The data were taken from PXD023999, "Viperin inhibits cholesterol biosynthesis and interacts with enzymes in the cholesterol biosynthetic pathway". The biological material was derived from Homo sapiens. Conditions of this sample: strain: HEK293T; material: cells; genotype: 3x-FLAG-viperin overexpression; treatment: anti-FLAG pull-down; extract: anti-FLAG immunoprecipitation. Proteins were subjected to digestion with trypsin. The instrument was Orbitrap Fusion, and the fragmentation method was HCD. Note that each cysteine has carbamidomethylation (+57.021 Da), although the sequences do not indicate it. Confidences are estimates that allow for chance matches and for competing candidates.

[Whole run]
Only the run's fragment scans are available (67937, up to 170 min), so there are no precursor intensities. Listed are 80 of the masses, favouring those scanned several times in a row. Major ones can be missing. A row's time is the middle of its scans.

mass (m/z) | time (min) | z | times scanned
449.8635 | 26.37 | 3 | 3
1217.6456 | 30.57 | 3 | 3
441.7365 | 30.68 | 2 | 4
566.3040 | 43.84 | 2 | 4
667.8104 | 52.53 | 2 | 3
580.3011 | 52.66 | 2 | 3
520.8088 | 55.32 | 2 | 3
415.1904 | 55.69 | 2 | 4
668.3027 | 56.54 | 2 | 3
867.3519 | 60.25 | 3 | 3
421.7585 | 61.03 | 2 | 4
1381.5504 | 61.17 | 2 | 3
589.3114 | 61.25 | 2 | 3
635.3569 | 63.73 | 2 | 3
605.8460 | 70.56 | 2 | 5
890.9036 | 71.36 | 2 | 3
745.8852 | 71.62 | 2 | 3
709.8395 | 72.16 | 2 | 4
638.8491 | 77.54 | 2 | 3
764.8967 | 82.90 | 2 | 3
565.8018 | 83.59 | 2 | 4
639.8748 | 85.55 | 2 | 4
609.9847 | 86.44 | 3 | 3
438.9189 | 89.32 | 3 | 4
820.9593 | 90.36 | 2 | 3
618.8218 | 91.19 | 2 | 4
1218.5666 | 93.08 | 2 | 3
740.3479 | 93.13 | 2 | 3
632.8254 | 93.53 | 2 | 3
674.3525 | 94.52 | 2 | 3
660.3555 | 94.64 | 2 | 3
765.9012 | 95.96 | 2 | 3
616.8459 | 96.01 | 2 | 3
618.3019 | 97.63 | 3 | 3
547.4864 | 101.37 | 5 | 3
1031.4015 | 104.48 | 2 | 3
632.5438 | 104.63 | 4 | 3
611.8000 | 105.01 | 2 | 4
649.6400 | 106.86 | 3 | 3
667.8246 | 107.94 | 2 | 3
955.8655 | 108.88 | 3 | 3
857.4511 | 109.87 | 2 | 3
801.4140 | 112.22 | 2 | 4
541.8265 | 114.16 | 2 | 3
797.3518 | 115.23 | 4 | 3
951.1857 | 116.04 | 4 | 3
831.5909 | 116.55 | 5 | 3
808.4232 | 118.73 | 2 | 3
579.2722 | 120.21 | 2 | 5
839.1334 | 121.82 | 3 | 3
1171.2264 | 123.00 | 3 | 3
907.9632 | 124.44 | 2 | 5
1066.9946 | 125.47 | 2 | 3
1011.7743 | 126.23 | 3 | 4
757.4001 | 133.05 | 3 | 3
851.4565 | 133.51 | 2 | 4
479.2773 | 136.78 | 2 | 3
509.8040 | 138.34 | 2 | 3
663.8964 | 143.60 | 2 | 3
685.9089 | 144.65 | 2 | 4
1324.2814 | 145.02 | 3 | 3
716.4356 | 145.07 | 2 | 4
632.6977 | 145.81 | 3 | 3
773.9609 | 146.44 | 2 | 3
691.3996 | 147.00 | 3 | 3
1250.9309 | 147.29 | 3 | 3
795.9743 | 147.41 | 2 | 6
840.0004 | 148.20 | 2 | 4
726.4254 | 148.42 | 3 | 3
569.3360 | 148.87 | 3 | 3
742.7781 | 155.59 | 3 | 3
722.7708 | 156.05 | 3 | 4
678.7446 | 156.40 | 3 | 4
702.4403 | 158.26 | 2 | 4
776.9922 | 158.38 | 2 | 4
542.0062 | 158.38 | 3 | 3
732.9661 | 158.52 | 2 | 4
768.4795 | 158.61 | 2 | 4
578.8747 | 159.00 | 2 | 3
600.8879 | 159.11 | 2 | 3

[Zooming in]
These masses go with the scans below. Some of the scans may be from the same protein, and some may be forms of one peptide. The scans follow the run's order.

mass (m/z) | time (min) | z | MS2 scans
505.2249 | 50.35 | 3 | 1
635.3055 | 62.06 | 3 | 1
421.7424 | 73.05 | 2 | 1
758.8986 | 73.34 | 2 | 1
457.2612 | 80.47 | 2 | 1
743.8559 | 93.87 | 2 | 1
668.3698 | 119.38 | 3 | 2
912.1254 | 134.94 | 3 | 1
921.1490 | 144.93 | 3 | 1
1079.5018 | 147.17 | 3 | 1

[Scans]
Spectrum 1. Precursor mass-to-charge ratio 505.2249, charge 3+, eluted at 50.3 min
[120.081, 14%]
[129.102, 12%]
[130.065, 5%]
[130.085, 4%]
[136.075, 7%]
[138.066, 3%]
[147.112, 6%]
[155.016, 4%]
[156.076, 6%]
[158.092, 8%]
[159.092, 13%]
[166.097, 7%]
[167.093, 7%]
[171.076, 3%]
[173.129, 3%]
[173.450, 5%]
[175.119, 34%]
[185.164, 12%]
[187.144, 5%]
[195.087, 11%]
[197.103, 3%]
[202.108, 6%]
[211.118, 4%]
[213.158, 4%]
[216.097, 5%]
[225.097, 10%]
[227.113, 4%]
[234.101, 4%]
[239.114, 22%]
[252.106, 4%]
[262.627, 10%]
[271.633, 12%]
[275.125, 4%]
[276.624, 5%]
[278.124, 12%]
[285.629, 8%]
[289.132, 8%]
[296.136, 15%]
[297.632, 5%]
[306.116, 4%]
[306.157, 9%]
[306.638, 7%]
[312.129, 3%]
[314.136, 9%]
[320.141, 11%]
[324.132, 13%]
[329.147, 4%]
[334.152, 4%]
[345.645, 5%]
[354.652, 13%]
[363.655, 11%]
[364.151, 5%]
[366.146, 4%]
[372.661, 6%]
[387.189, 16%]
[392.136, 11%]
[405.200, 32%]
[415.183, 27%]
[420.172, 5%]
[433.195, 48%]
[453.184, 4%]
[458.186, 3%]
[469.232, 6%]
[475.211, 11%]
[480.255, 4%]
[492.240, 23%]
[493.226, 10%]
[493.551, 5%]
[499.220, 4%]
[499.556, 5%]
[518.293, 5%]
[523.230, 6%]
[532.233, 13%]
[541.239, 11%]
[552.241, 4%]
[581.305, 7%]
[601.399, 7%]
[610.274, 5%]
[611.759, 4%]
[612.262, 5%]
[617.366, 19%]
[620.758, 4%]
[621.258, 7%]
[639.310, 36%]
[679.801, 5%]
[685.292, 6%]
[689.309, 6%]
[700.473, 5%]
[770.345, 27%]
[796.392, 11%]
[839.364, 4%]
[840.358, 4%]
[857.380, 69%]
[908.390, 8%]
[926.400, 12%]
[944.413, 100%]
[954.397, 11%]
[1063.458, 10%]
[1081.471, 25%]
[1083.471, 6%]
Putative peptide: HTGHHSSMFWMR, 99%
Peak identities:
175.119 → y1
306.157 → y2
492.240 → y3
639.310 → y4
770.345 → y5
857.380 → y6
944.413 → y7
1081.471 → y8
541.239 → y8²⁺
239.114 → b2
296.136 → b3
433.195 → b4
285.629 → b5²⁺
329.147 → b6²⁺
372.661 → b7²⁺
158.092 → y1-NH3
289.132 → y2-NH3
475.211 → y3-NH3
839.364 → y6-H2O
840.358 → y6-NH3
926.400 → y7-H2O
1063.458 → y8-H2O
532.233 → y8-H2O²⁺
679.801 → y11-H2O²⁺
278.124 → b3-H2O
415.183 → b4-H2O
552.241 → b5-H2O
276.624 → b5-H2O²⁺
320.141 → b6-H2O²⁺
363.655 → b7-H2O²⁺
211.118 → a2
405.200 → a4
499.220 → precursor-H2O³⁺
167.093 → int GH-CO
195.087 → int GH
197.103 → int HS-CO
225.097 → int HS
275.125 → int HH
312.129 → int HSS
334.152 → int FW
366.146 → int SMF
453.184 → int SSMF
120.081 → immonium F
159.092 → immonium W
499.556 → precursor-H2O³⁺ iso1

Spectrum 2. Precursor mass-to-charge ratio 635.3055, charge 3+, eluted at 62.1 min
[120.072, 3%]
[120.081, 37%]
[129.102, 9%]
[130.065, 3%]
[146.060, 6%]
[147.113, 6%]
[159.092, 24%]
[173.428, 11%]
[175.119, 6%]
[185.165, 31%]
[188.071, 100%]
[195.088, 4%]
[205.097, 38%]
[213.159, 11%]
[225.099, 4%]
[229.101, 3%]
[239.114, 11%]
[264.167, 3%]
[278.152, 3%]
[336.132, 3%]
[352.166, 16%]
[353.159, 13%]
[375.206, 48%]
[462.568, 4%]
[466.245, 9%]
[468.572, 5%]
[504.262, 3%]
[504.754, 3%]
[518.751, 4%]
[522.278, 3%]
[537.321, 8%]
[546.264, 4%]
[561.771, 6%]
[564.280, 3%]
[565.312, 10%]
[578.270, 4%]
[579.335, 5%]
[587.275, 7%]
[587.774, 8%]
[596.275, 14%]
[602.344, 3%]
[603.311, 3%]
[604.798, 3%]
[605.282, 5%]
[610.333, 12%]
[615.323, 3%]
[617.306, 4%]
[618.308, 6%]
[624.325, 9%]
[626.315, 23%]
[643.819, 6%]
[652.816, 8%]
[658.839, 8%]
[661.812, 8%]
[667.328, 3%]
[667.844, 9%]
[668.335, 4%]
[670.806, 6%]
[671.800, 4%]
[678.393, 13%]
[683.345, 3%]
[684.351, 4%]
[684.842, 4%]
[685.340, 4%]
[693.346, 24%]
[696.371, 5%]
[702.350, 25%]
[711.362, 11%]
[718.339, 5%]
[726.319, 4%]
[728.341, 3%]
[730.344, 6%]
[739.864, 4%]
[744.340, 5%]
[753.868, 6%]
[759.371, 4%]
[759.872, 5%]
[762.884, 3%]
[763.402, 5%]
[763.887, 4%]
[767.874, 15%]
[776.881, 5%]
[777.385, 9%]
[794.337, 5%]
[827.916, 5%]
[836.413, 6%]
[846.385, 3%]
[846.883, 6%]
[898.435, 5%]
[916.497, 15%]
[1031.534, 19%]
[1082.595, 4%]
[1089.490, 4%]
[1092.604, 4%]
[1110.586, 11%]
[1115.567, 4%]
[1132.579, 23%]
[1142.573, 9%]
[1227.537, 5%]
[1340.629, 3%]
Putative peptide: VLTNHIHTGHHSSMFW, 99%
Peak identities:
205.097 → y1
352.166 → y2
794.337 → y6
846.385 → y14²⁺
213.159 → b2
565.312 → b5
678.393 → b6
916.497 → b8
1110.586 → b10
624.325 → b11²⁺
667.844 → b12²⁺
711.362 → b13²⁺
776.881 → b14²⁺
615.323 → b11-H2O²⁺
658.839 → b12-H2O²⁺
702.350 → b13-H2O²⁺
767.874 → b14-H2O²⁺
185.165 → a2
537.321 → a5
1082.595 → a10
353.159 → int TNH
466.245 → int LTNH
120.081 → immonium F
159.092 → immonium W
777.385 → b14²⁺ iso1
846.883 → y14²⁺ iso1

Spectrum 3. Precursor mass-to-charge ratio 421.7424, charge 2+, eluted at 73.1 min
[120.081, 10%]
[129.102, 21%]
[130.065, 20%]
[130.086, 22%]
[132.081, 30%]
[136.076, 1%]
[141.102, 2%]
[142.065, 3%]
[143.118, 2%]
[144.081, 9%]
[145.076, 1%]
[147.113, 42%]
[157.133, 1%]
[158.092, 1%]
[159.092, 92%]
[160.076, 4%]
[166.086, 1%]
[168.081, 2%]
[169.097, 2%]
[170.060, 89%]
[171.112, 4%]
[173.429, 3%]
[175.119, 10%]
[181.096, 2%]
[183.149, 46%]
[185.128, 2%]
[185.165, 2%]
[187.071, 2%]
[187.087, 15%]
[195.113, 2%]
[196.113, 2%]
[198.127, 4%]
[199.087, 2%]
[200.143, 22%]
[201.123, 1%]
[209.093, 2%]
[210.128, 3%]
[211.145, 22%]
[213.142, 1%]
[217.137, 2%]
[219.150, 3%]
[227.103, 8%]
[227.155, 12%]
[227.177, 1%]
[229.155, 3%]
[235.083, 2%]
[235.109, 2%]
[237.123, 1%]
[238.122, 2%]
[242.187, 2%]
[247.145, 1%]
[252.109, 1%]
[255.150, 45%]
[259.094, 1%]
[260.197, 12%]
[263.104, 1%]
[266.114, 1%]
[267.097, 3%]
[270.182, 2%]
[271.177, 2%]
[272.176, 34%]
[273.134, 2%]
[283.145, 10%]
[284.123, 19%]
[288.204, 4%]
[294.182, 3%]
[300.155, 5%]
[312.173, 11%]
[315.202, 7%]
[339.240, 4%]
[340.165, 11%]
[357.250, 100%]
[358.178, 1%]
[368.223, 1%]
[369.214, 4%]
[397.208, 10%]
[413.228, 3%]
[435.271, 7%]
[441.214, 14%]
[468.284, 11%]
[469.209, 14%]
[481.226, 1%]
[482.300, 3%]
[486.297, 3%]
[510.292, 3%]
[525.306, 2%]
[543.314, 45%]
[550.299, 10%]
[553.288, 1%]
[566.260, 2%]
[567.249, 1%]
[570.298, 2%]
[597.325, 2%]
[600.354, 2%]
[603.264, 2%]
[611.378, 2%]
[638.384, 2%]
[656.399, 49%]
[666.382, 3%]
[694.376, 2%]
Putative peptide: WLGEPIK, 99%
Peak identities:
147.113 → y1
260.197 → y2
357.250 → y3
486.297 → y4
543.314 → y5
656.399 → y6
129.102 → y1-H2O
130.086 → y1-NH3
242.187 → y2-H2O
339.240 → y3-H2O
468.284 → y4-H2O
525.306 → y5-H2O
638.384 → y6-H2O
272.176 → a2
413.228 → precursor-NH3²⁺
143.118 → int LG-CO
171.112 → int LG
183.149 → int PI-CO
187.071 → int GE
209.093 → int EP-H2O
211.145 → int PI
227.103 → int EP
266.114 → int GEP-H2O
284.123 → int GEP
300.155 → int LGE
397.208 → int LGEP
159.092 → immonium W

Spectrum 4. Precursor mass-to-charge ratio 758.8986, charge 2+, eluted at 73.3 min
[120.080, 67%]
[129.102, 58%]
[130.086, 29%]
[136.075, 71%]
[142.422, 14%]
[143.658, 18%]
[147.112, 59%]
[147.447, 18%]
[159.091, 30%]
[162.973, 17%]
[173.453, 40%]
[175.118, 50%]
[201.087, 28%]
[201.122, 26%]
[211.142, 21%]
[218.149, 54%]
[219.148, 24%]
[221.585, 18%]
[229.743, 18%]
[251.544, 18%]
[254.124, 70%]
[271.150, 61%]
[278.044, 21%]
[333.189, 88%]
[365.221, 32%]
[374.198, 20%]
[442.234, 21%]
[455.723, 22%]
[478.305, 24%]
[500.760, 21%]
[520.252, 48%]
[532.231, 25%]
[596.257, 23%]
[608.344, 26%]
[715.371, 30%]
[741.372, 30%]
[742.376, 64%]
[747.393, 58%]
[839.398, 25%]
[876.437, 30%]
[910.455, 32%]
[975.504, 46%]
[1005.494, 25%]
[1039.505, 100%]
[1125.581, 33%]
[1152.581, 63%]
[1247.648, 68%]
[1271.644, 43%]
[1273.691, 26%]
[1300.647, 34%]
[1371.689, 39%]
Putative peptide: NRPPPNAYELFAK, 99%
Peak identities:
147.112 → y1
218.149 → y2
365.221 → y3
478.305 → y4
271.150 → b2
747.393 → b7
374.198 → b7²⁺
910.455 → b8
455.723 → b8²⁺
1039.505 → b9
520.252 → b9²⁺
1152.581 → b10
129.102 → y1-H2O
130.086 → y1-NH3
201.122 → y2-NH3
254.124 → b2-NH3
120.080 → immonium F
136.075 → immonium Y

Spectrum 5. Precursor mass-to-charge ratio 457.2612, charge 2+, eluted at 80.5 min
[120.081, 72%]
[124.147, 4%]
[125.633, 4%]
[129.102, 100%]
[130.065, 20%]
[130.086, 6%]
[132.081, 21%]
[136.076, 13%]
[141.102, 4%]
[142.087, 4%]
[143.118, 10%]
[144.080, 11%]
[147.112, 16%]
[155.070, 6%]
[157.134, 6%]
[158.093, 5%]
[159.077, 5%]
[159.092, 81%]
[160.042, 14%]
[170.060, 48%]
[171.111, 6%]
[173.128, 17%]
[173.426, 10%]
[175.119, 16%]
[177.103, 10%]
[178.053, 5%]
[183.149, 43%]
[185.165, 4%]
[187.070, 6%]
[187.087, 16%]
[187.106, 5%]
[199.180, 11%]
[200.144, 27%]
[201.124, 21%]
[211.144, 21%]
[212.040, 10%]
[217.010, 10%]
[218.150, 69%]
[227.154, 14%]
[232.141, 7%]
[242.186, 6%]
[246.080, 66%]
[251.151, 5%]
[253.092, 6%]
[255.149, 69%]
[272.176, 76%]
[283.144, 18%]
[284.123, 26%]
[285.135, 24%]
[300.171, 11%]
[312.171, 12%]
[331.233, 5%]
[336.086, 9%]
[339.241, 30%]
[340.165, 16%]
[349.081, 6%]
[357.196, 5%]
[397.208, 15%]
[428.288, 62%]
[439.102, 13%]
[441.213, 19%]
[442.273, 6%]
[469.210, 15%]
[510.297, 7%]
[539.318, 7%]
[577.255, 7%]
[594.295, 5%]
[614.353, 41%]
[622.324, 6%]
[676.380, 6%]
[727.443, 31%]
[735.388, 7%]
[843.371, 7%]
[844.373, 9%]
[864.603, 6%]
Compared with scan 3, this peptide measures about 71.04 Da heavier. Shifted by that mass: that scan's y1 to 218.150 (y2 here), y2 to 331.233 (y3 here), y3 to 428.288 (y4 here), y5 to 614.353 (y6 here), y6 to 727.443 (y7 here).
Putative peptide: WLGEPIKA, 99%
Peak identities:
218.150 → y2
331.233 → y3
428.288 → y4
614.353 → y6
727.443 → y7
300.171 → b2
357.196 → b3
201.124 → y2-NH3
539.318 → y5-H2O
272.176 → a2
284.123 → int GEP
339.241 → int PIK
397.208 → int LGEP
159.092 → immonium W

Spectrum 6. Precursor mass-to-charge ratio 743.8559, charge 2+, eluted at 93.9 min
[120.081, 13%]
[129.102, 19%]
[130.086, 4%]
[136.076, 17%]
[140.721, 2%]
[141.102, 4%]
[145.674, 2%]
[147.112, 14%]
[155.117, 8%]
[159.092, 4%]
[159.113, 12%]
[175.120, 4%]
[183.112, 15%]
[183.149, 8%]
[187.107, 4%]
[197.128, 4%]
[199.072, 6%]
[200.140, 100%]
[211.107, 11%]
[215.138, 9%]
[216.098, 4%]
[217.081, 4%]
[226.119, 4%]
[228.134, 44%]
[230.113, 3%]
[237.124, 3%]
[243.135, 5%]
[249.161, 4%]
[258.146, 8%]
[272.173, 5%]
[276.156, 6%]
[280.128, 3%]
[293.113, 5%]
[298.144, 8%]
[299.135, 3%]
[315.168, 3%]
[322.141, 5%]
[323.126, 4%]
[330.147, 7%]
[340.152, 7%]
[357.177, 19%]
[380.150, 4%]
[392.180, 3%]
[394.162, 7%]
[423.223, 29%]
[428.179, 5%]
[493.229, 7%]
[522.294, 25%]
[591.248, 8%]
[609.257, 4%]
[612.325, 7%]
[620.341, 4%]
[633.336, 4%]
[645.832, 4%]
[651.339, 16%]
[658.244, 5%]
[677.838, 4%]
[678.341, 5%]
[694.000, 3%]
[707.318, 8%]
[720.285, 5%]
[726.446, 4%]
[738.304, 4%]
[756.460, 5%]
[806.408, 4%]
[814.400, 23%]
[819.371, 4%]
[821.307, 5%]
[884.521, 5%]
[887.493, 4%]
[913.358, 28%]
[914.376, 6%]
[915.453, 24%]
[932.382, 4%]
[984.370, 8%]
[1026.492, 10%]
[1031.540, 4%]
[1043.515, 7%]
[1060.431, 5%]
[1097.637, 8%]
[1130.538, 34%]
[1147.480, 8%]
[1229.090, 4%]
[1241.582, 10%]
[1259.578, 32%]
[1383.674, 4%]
Putative peptide: NLESQTYEVFEK, 99%
Peak identities:
147.112 → y1
276.156 → y2
423.223 → y3
522.294 → y4
651.339 → y5
814.400 → y6
915.453 → y7
1043.515 → y8
1130.538 → y9
1259.578 → y10
228.134 → b2
357.177 → b3
129.102 → y1-H2O
130.086 → y1-NH3
258.146 → y2-H2O
633.336 → y5-H2O
1026.492 → y8-NH3
1241.582 → y10-H2O
677.838 → y11-H2O²⁺
211.107 → b2-NH3
340.152 → b3-NH3
200.140 → a2
199.072 → int ES-H2O
215.138 → int LE-CO
216.098 → int SQ
217.081 → int ES
230.113 → int QT
243.135 → int LE
293.113 → int YE
392.180 → int YEV
394.162 → int TYE
493.229 → int TYEV
120.081 → immonium F
136.076 → immonium Y
678.341 → y11-H2O²⁺ iso1

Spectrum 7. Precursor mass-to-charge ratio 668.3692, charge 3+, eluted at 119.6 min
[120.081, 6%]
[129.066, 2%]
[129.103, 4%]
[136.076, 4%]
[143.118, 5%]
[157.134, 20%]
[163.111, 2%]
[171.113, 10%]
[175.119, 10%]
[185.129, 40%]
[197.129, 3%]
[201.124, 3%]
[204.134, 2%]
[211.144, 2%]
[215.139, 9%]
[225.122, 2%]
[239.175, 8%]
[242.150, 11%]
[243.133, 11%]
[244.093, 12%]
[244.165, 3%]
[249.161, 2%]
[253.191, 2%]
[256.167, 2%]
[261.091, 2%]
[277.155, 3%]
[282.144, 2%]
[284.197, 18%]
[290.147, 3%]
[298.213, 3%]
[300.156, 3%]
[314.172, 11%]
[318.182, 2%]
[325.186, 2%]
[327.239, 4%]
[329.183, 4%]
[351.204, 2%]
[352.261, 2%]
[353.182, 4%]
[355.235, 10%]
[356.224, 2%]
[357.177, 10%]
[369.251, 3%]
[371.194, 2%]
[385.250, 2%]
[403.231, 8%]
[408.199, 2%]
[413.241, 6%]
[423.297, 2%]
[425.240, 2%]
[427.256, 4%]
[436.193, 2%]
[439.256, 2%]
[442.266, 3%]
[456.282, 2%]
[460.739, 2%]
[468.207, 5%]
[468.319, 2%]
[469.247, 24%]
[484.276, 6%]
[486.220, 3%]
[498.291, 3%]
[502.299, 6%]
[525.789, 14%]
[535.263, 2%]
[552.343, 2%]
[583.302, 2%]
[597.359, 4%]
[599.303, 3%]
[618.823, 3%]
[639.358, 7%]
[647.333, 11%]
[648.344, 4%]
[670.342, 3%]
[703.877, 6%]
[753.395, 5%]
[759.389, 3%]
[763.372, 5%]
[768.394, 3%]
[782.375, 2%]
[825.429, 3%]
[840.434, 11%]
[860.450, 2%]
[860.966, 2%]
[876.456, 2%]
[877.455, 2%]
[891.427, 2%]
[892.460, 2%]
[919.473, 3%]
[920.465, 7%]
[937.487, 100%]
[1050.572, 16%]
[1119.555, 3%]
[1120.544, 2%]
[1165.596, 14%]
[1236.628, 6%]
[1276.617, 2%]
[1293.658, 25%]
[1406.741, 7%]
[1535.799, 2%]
Putative peptide: IAVALEIGADLPSNHVIDR, 99%
Peak identities:
175.119 → y1
290.147 → y2
403.231 → y3
502.299 → y4
639.358 → y5
753.395 → y6
840.434 → y7
937.487 → y8
469.247 → y8²⁺
1050.572 → y9
525.789 → y9²⁺
1165.596 → y10
583.302 → y10²⁺
1236.628 → y11
618.823 → y11²⁺
1293.658 → y12
647.333 → y12²⁺
1406.741 → y13
703.877 → y13²⁺
768.394 → y14²⁺
860.450 → y16²⁺
185.129 → b2
284.197 → b3
355.235 → b4
468.319 → b5
597.359 → b6
919.473 → y8-H2O
920.465 → y8-NH3
460.739 → y8-NH3²⁺
759.389 → y14-H2O²⁺
157.134 → a2
327.239 → a4
129.066 → int GA
143.118 → int AV-CO
171.113 → int AV
211.144 → int LP
215.139 → int LE-CO
225.122 → int LE-H2O
242.150 → int AVA
243.133 → int LE
244.093 → int GAD
282.144 → int EIG-H2O
300.156 → int EIG
314.172 → int ALE
357.177 → int IGAD
371.194 → int EIGA
413.241 → int VALE
427.256 → int ALEI
436.193 → int PSNH
535.263 → int PSNHV
648.344 → int PSNHVI

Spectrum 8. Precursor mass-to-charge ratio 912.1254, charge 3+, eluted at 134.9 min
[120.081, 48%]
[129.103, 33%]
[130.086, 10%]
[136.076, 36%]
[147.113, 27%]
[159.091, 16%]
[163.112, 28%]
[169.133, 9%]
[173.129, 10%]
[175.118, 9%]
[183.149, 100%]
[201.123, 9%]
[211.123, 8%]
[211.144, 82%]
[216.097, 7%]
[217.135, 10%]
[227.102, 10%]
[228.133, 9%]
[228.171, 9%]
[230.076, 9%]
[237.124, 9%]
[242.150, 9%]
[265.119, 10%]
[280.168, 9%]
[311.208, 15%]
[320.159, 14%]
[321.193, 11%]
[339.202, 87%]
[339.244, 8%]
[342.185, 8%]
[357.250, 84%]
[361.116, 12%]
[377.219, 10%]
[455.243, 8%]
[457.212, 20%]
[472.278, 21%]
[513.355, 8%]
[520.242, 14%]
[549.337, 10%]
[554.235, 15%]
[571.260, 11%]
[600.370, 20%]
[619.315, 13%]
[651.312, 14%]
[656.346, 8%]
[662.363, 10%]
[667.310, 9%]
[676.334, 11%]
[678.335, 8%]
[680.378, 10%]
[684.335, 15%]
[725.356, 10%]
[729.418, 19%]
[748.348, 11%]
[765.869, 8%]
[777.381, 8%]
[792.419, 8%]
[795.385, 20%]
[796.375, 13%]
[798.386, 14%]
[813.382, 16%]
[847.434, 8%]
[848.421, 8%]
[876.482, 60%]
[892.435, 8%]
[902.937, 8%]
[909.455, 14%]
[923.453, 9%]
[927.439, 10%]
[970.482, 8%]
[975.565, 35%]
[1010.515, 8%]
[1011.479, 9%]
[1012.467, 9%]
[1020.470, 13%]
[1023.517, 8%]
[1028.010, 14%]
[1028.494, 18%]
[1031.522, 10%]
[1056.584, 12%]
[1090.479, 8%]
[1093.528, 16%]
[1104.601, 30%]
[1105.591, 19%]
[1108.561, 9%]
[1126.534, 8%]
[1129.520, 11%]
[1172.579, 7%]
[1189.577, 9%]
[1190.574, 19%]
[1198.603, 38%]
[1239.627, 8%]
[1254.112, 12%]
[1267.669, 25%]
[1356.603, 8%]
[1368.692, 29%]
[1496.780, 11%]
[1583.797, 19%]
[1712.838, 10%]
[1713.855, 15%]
Putative peptide: PLQPLMDNLESQTYEVFEKDPIK, 99%
Peak identities:
147.113 → y1
357.250 → y3
472.278 → y4
600.370 → y5
729.418 → y6
876.482 → y7
975.565 → y8
1104.601 → y9
1267.669 → y10
1368.692 → y11
1496.780 → y12
1583.797 → y13
1712.838 → y14
970.482 → y16²⁺
1028.010 → y17²⁺
1093.528 → y18²⁺
1198.603 → y20²⁺
211.144 → b2
339.202 → b3
549.337 → b5
680.378 → b6
909.455 → b8
1189.577 → b20²⁺
129.103 → y1-H2O
130.086 → y1-NH3
455.243 → y4-NH3
676.334 → y11-NH3²⁺
848.421 → y14-NH3²⁺
1254.112 → y21-NH3²⁺
321.193 → b3-H2O
662.363 → b6-H2O
892.435 → b8-NH3
183.149 → a2
311.208 → a3
216.097 → int SQ
228.133 → int NL
230.076 → int DN
237.124 → int TY-CO
242.150 → int LQ
265.119 → int TY
342.185 → int PLM
361.116 → int MDN
457.212 → int PLMD
520.242 → int FEKD
571.260 → int PLMDN
684.335 → int PLMDNL
120.081 → immonium F
136.076 → immonium Y
1713.855 → y14 iso1

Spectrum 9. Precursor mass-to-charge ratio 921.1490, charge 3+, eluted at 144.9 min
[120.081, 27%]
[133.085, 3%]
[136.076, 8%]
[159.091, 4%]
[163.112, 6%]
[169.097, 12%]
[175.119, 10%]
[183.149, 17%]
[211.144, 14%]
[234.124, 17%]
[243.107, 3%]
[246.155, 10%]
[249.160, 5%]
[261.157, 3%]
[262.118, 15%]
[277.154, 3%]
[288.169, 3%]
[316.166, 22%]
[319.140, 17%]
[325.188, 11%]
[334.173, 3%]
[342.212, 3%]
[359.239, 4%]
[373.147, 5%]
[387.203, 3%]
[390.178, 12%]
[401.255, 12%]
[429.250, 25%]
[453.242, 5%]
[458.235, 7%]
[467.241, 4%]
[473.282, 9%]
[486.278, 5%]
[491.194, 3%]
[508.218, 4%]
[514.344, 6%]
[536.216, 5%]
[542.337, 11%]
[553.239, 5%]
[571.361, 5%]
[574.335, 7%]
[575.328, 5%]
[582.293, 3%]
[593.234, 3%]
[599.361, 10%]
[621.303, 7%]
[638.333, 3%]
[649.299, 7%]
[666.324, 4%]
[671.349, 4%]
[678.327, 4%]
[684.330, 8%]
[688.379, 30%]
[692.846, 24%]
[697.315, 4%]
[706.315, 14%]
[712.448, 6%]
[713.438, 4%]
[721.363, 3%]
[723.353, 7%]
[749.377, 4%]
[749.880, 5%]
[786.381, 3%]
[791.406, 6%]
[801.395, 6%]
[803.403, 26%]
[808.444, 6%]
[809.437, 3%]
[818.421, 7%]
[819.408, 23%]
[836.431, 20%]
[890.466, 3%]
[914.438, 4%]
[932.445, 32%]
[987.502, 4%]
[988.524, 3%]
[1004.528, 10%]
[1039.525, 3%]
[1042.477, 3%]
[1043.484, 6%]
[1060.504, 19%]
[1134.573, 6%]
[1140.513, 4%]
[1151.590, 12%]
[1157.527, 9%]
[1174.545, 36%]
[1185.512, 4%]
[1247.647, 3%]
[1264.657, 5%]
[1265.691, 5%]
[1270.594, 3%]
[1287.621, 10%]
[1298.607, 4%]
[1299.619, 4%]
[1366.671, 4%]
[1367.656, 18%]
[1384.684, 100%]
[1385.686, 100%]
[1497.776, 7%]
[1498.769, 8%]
Putative peptide: NFGAYLGLPAFLLPLNQEDNTNLAR, 99%
Peak identities:
175.119 → y1
246.155 → y2
359.239 → y3
473.282 → y4
574.335 → y5
688.379 → y6
803.403 → y7
932.445 → y8
1060.504 → y9
1174.545 → y10
1287.621 → y11
1384.684 → y12
692.846 → y12²⁺
1497.776 → y13
262.118 → b2
319.140 → b3
390.178 → b4
553.239 → b5
666.324 → b6
723.353 → b7
836.431 → b8
1004.528 → b10
1151.590 → b11
342.212 → y3-NH3
671.349 → y6-NH3
786.381 → y7-NH3
914.438 → y8-H2O
1043.484 → y9-NH3
1157.527 → y10-NH3
1270.594 → y11-NH3
1366.671 → y12-H2O
1367.656 → y12-NH3
684.330 → y12-NH3²⁺
373.147 → b4-NH3
536.216 → b5-NH3
649.299 → b6-NH3
706.315 → b7-NH3
818.421 → b8-H2O
819.408 → b8-NH3
987.502 → b10-NH3
1134.573 → b11-NH3
1247.647 → b12-NH3
234.124 → a2
638.333 → a6
169.097 → int PA
183.149 → int LP-CO
211.144 → int LP
243.107 → int NQ
249.160 → int YL-CO
277.154 → int YL
316.166 → int PAF
325.188 → int PLN
429.250 → int LPAF
542.337 → int PAFLL
582.293 → int PLNQE
697.315 → int PLNQED
120.081 → immonium F
136.076 → immonium Y
1385.686 → y12 iso1
1498.769 → y13 iso1

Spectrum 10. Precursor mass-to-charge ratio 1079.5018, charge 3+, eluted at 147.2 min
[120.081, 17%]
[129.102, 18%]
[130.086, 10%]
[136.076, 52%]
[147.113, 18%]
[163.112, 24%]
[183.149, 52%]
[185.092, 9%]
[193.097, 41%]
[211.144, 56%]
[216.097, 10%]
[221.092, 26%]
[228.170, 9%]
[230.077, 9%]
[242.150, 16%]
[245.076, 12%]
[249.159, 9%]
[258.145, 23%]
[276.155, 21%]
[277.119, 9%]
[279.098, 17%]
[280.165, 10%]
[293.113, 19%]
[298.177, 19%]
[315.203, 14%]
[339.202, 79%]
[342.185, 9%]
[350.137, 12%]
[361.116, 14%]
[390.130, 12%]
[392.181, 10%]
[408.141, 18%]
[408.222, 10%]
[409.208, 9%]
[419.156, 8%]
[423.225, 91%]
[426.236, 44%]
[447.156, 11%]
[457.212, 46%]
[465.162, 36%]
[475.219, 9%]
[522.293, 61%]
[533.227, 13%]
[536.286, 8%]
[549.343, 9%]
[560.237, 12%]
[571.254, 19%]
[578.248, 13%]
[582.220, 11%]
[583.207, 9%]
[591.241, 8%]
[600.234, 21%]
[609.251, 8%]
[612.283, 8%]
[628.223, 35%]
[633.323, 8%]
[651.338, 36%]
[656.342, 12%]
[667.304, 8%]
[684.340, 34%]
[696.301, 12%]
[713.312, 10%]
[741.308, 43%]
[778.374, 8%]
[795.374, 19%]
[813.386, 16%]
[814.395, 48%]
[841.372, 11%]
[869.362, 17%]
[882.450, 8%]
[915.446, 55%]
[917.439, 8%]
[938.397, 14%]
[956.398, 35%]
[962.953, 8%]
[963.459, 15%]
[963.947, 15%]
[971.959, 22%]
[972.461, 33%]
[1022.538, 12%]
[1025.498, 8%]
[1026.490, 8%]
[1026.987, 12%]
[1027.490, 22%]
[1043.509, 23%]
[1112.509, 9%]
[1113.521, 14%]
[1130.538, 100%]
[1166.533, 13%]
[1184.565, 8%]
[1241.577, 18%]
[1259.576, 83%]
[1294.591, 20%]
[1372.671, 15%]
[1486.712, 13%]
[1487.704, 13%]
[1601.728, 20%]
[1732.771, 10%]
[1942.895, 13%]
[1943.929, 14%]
Against scan 6, this peptide measures about 1749.79 Da heavier. The peaks in common include scan 6's y3, y4, y5, y6, y7, y8, y9 and y10.
Putative peptide: GYEDYLQSPLQPLMDNLESQTYEVFEK, 99%
Peak identities:
147.113 → y1
276.155 → y2
423.225 → y3
522.293 → y4
651.338 → y5
814.395 → y6
915.446 → y7
1043.509 → y8
1130.538 → y9
1259.576 → y10
1372.671 → y11
1486.712 → y12
1601.728 → y13
1732.771 → y14
1942.895 → y16
971.959 → y16²⁺
1184.565 → y20²⁺
221.092 → b2
350.137 → b3
465.162 → b4
628.223 → b5
741.308 → b6
869.362 → b7
956.398 → b8
1166.533 → b10
1294.591 → b11
129.102 → y1-H2O
130.086 → y1-NH3
258.145 → y2-H2O
633.323 → y5-H2O
1025.498 → y8-H2O
1026.490 → y8-NH3
1112.509 → y9-H2O
1113.521 → y9-NH3
1241.577 → y10-H2O
962.953 → y16-H2O²⁺
963.459 → y16-NH3²⁺
1026.987 → y17-H2O²⁺
1027.490 → y17-NH3²⁺
447.156 → b4-H2O
938.397 → b8-H2O
1487.704 → b13-NH3
193.097 → a2
600.234 → a5
713.312 → a6
841.372 → a7
183.149 → int PL-CO
185.092 → int SP
211.144 → int PL
216.097 → int QS
230.077 → int DN
242.150 → int LQ
245.076 → int ED
277.119 → int FE
279.098 → int DY
280.165 → int SPL-H2O
293.113 → int YE
298.177 → int SPL
339.202 → int PLQ
342.185 → int PLM
361.116 → int MDN
390.130 → int YED-H2O
392.181 → int DYL
408.141 → int YED
426.236 → int LQSP
457.212 → int PLMD
549.343 → int PLQPL
571.254 → int PLMDN
684.340 → int PLMDNL
120.081 → immonium F
136.076 → immonium Y
972.461 → y16²⁺ iso1

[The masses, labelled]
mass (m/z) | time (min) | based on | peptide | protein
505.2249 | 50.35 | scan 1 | HTGHHSSMFWMR | PRMT5
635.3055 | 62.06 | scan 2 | VLTNHIHTGHHSSMFW | PRMT5
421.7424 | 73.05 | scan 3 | WLGEPIK | PRMT5
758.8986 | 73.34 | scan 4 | NRPPPNAYELFAK | PRMT5
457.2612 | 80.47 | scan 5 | WLGEPIKA | PRMT5
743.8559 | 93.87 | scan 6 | NLESQTYEVFEK | PRMT5
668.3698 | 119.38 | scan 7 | IAVALEIGADLPSNHVIDR | PRMT5
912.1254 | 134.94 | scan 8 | PLQPLMDNLESQTYEVFEKDPIK | PRMT5
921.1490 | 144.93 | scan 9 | NFGAYLGLPAFLLPLNQEDNTNLAR | PRMT5
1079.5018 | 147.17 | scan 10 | GYEDYLQSPLQPLMDNLESQTYEVFEK | PRMT5

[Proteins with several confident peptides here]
- Scans 1, 2, 3, 4, 5, 6, 7, 8, 9 and 10: 10 peptides of Protein arginine N-methyltransferase 5 (PRMT5, O14744). These scans cover residues 112-154, 202-228 and 290-333 of its 637 residues.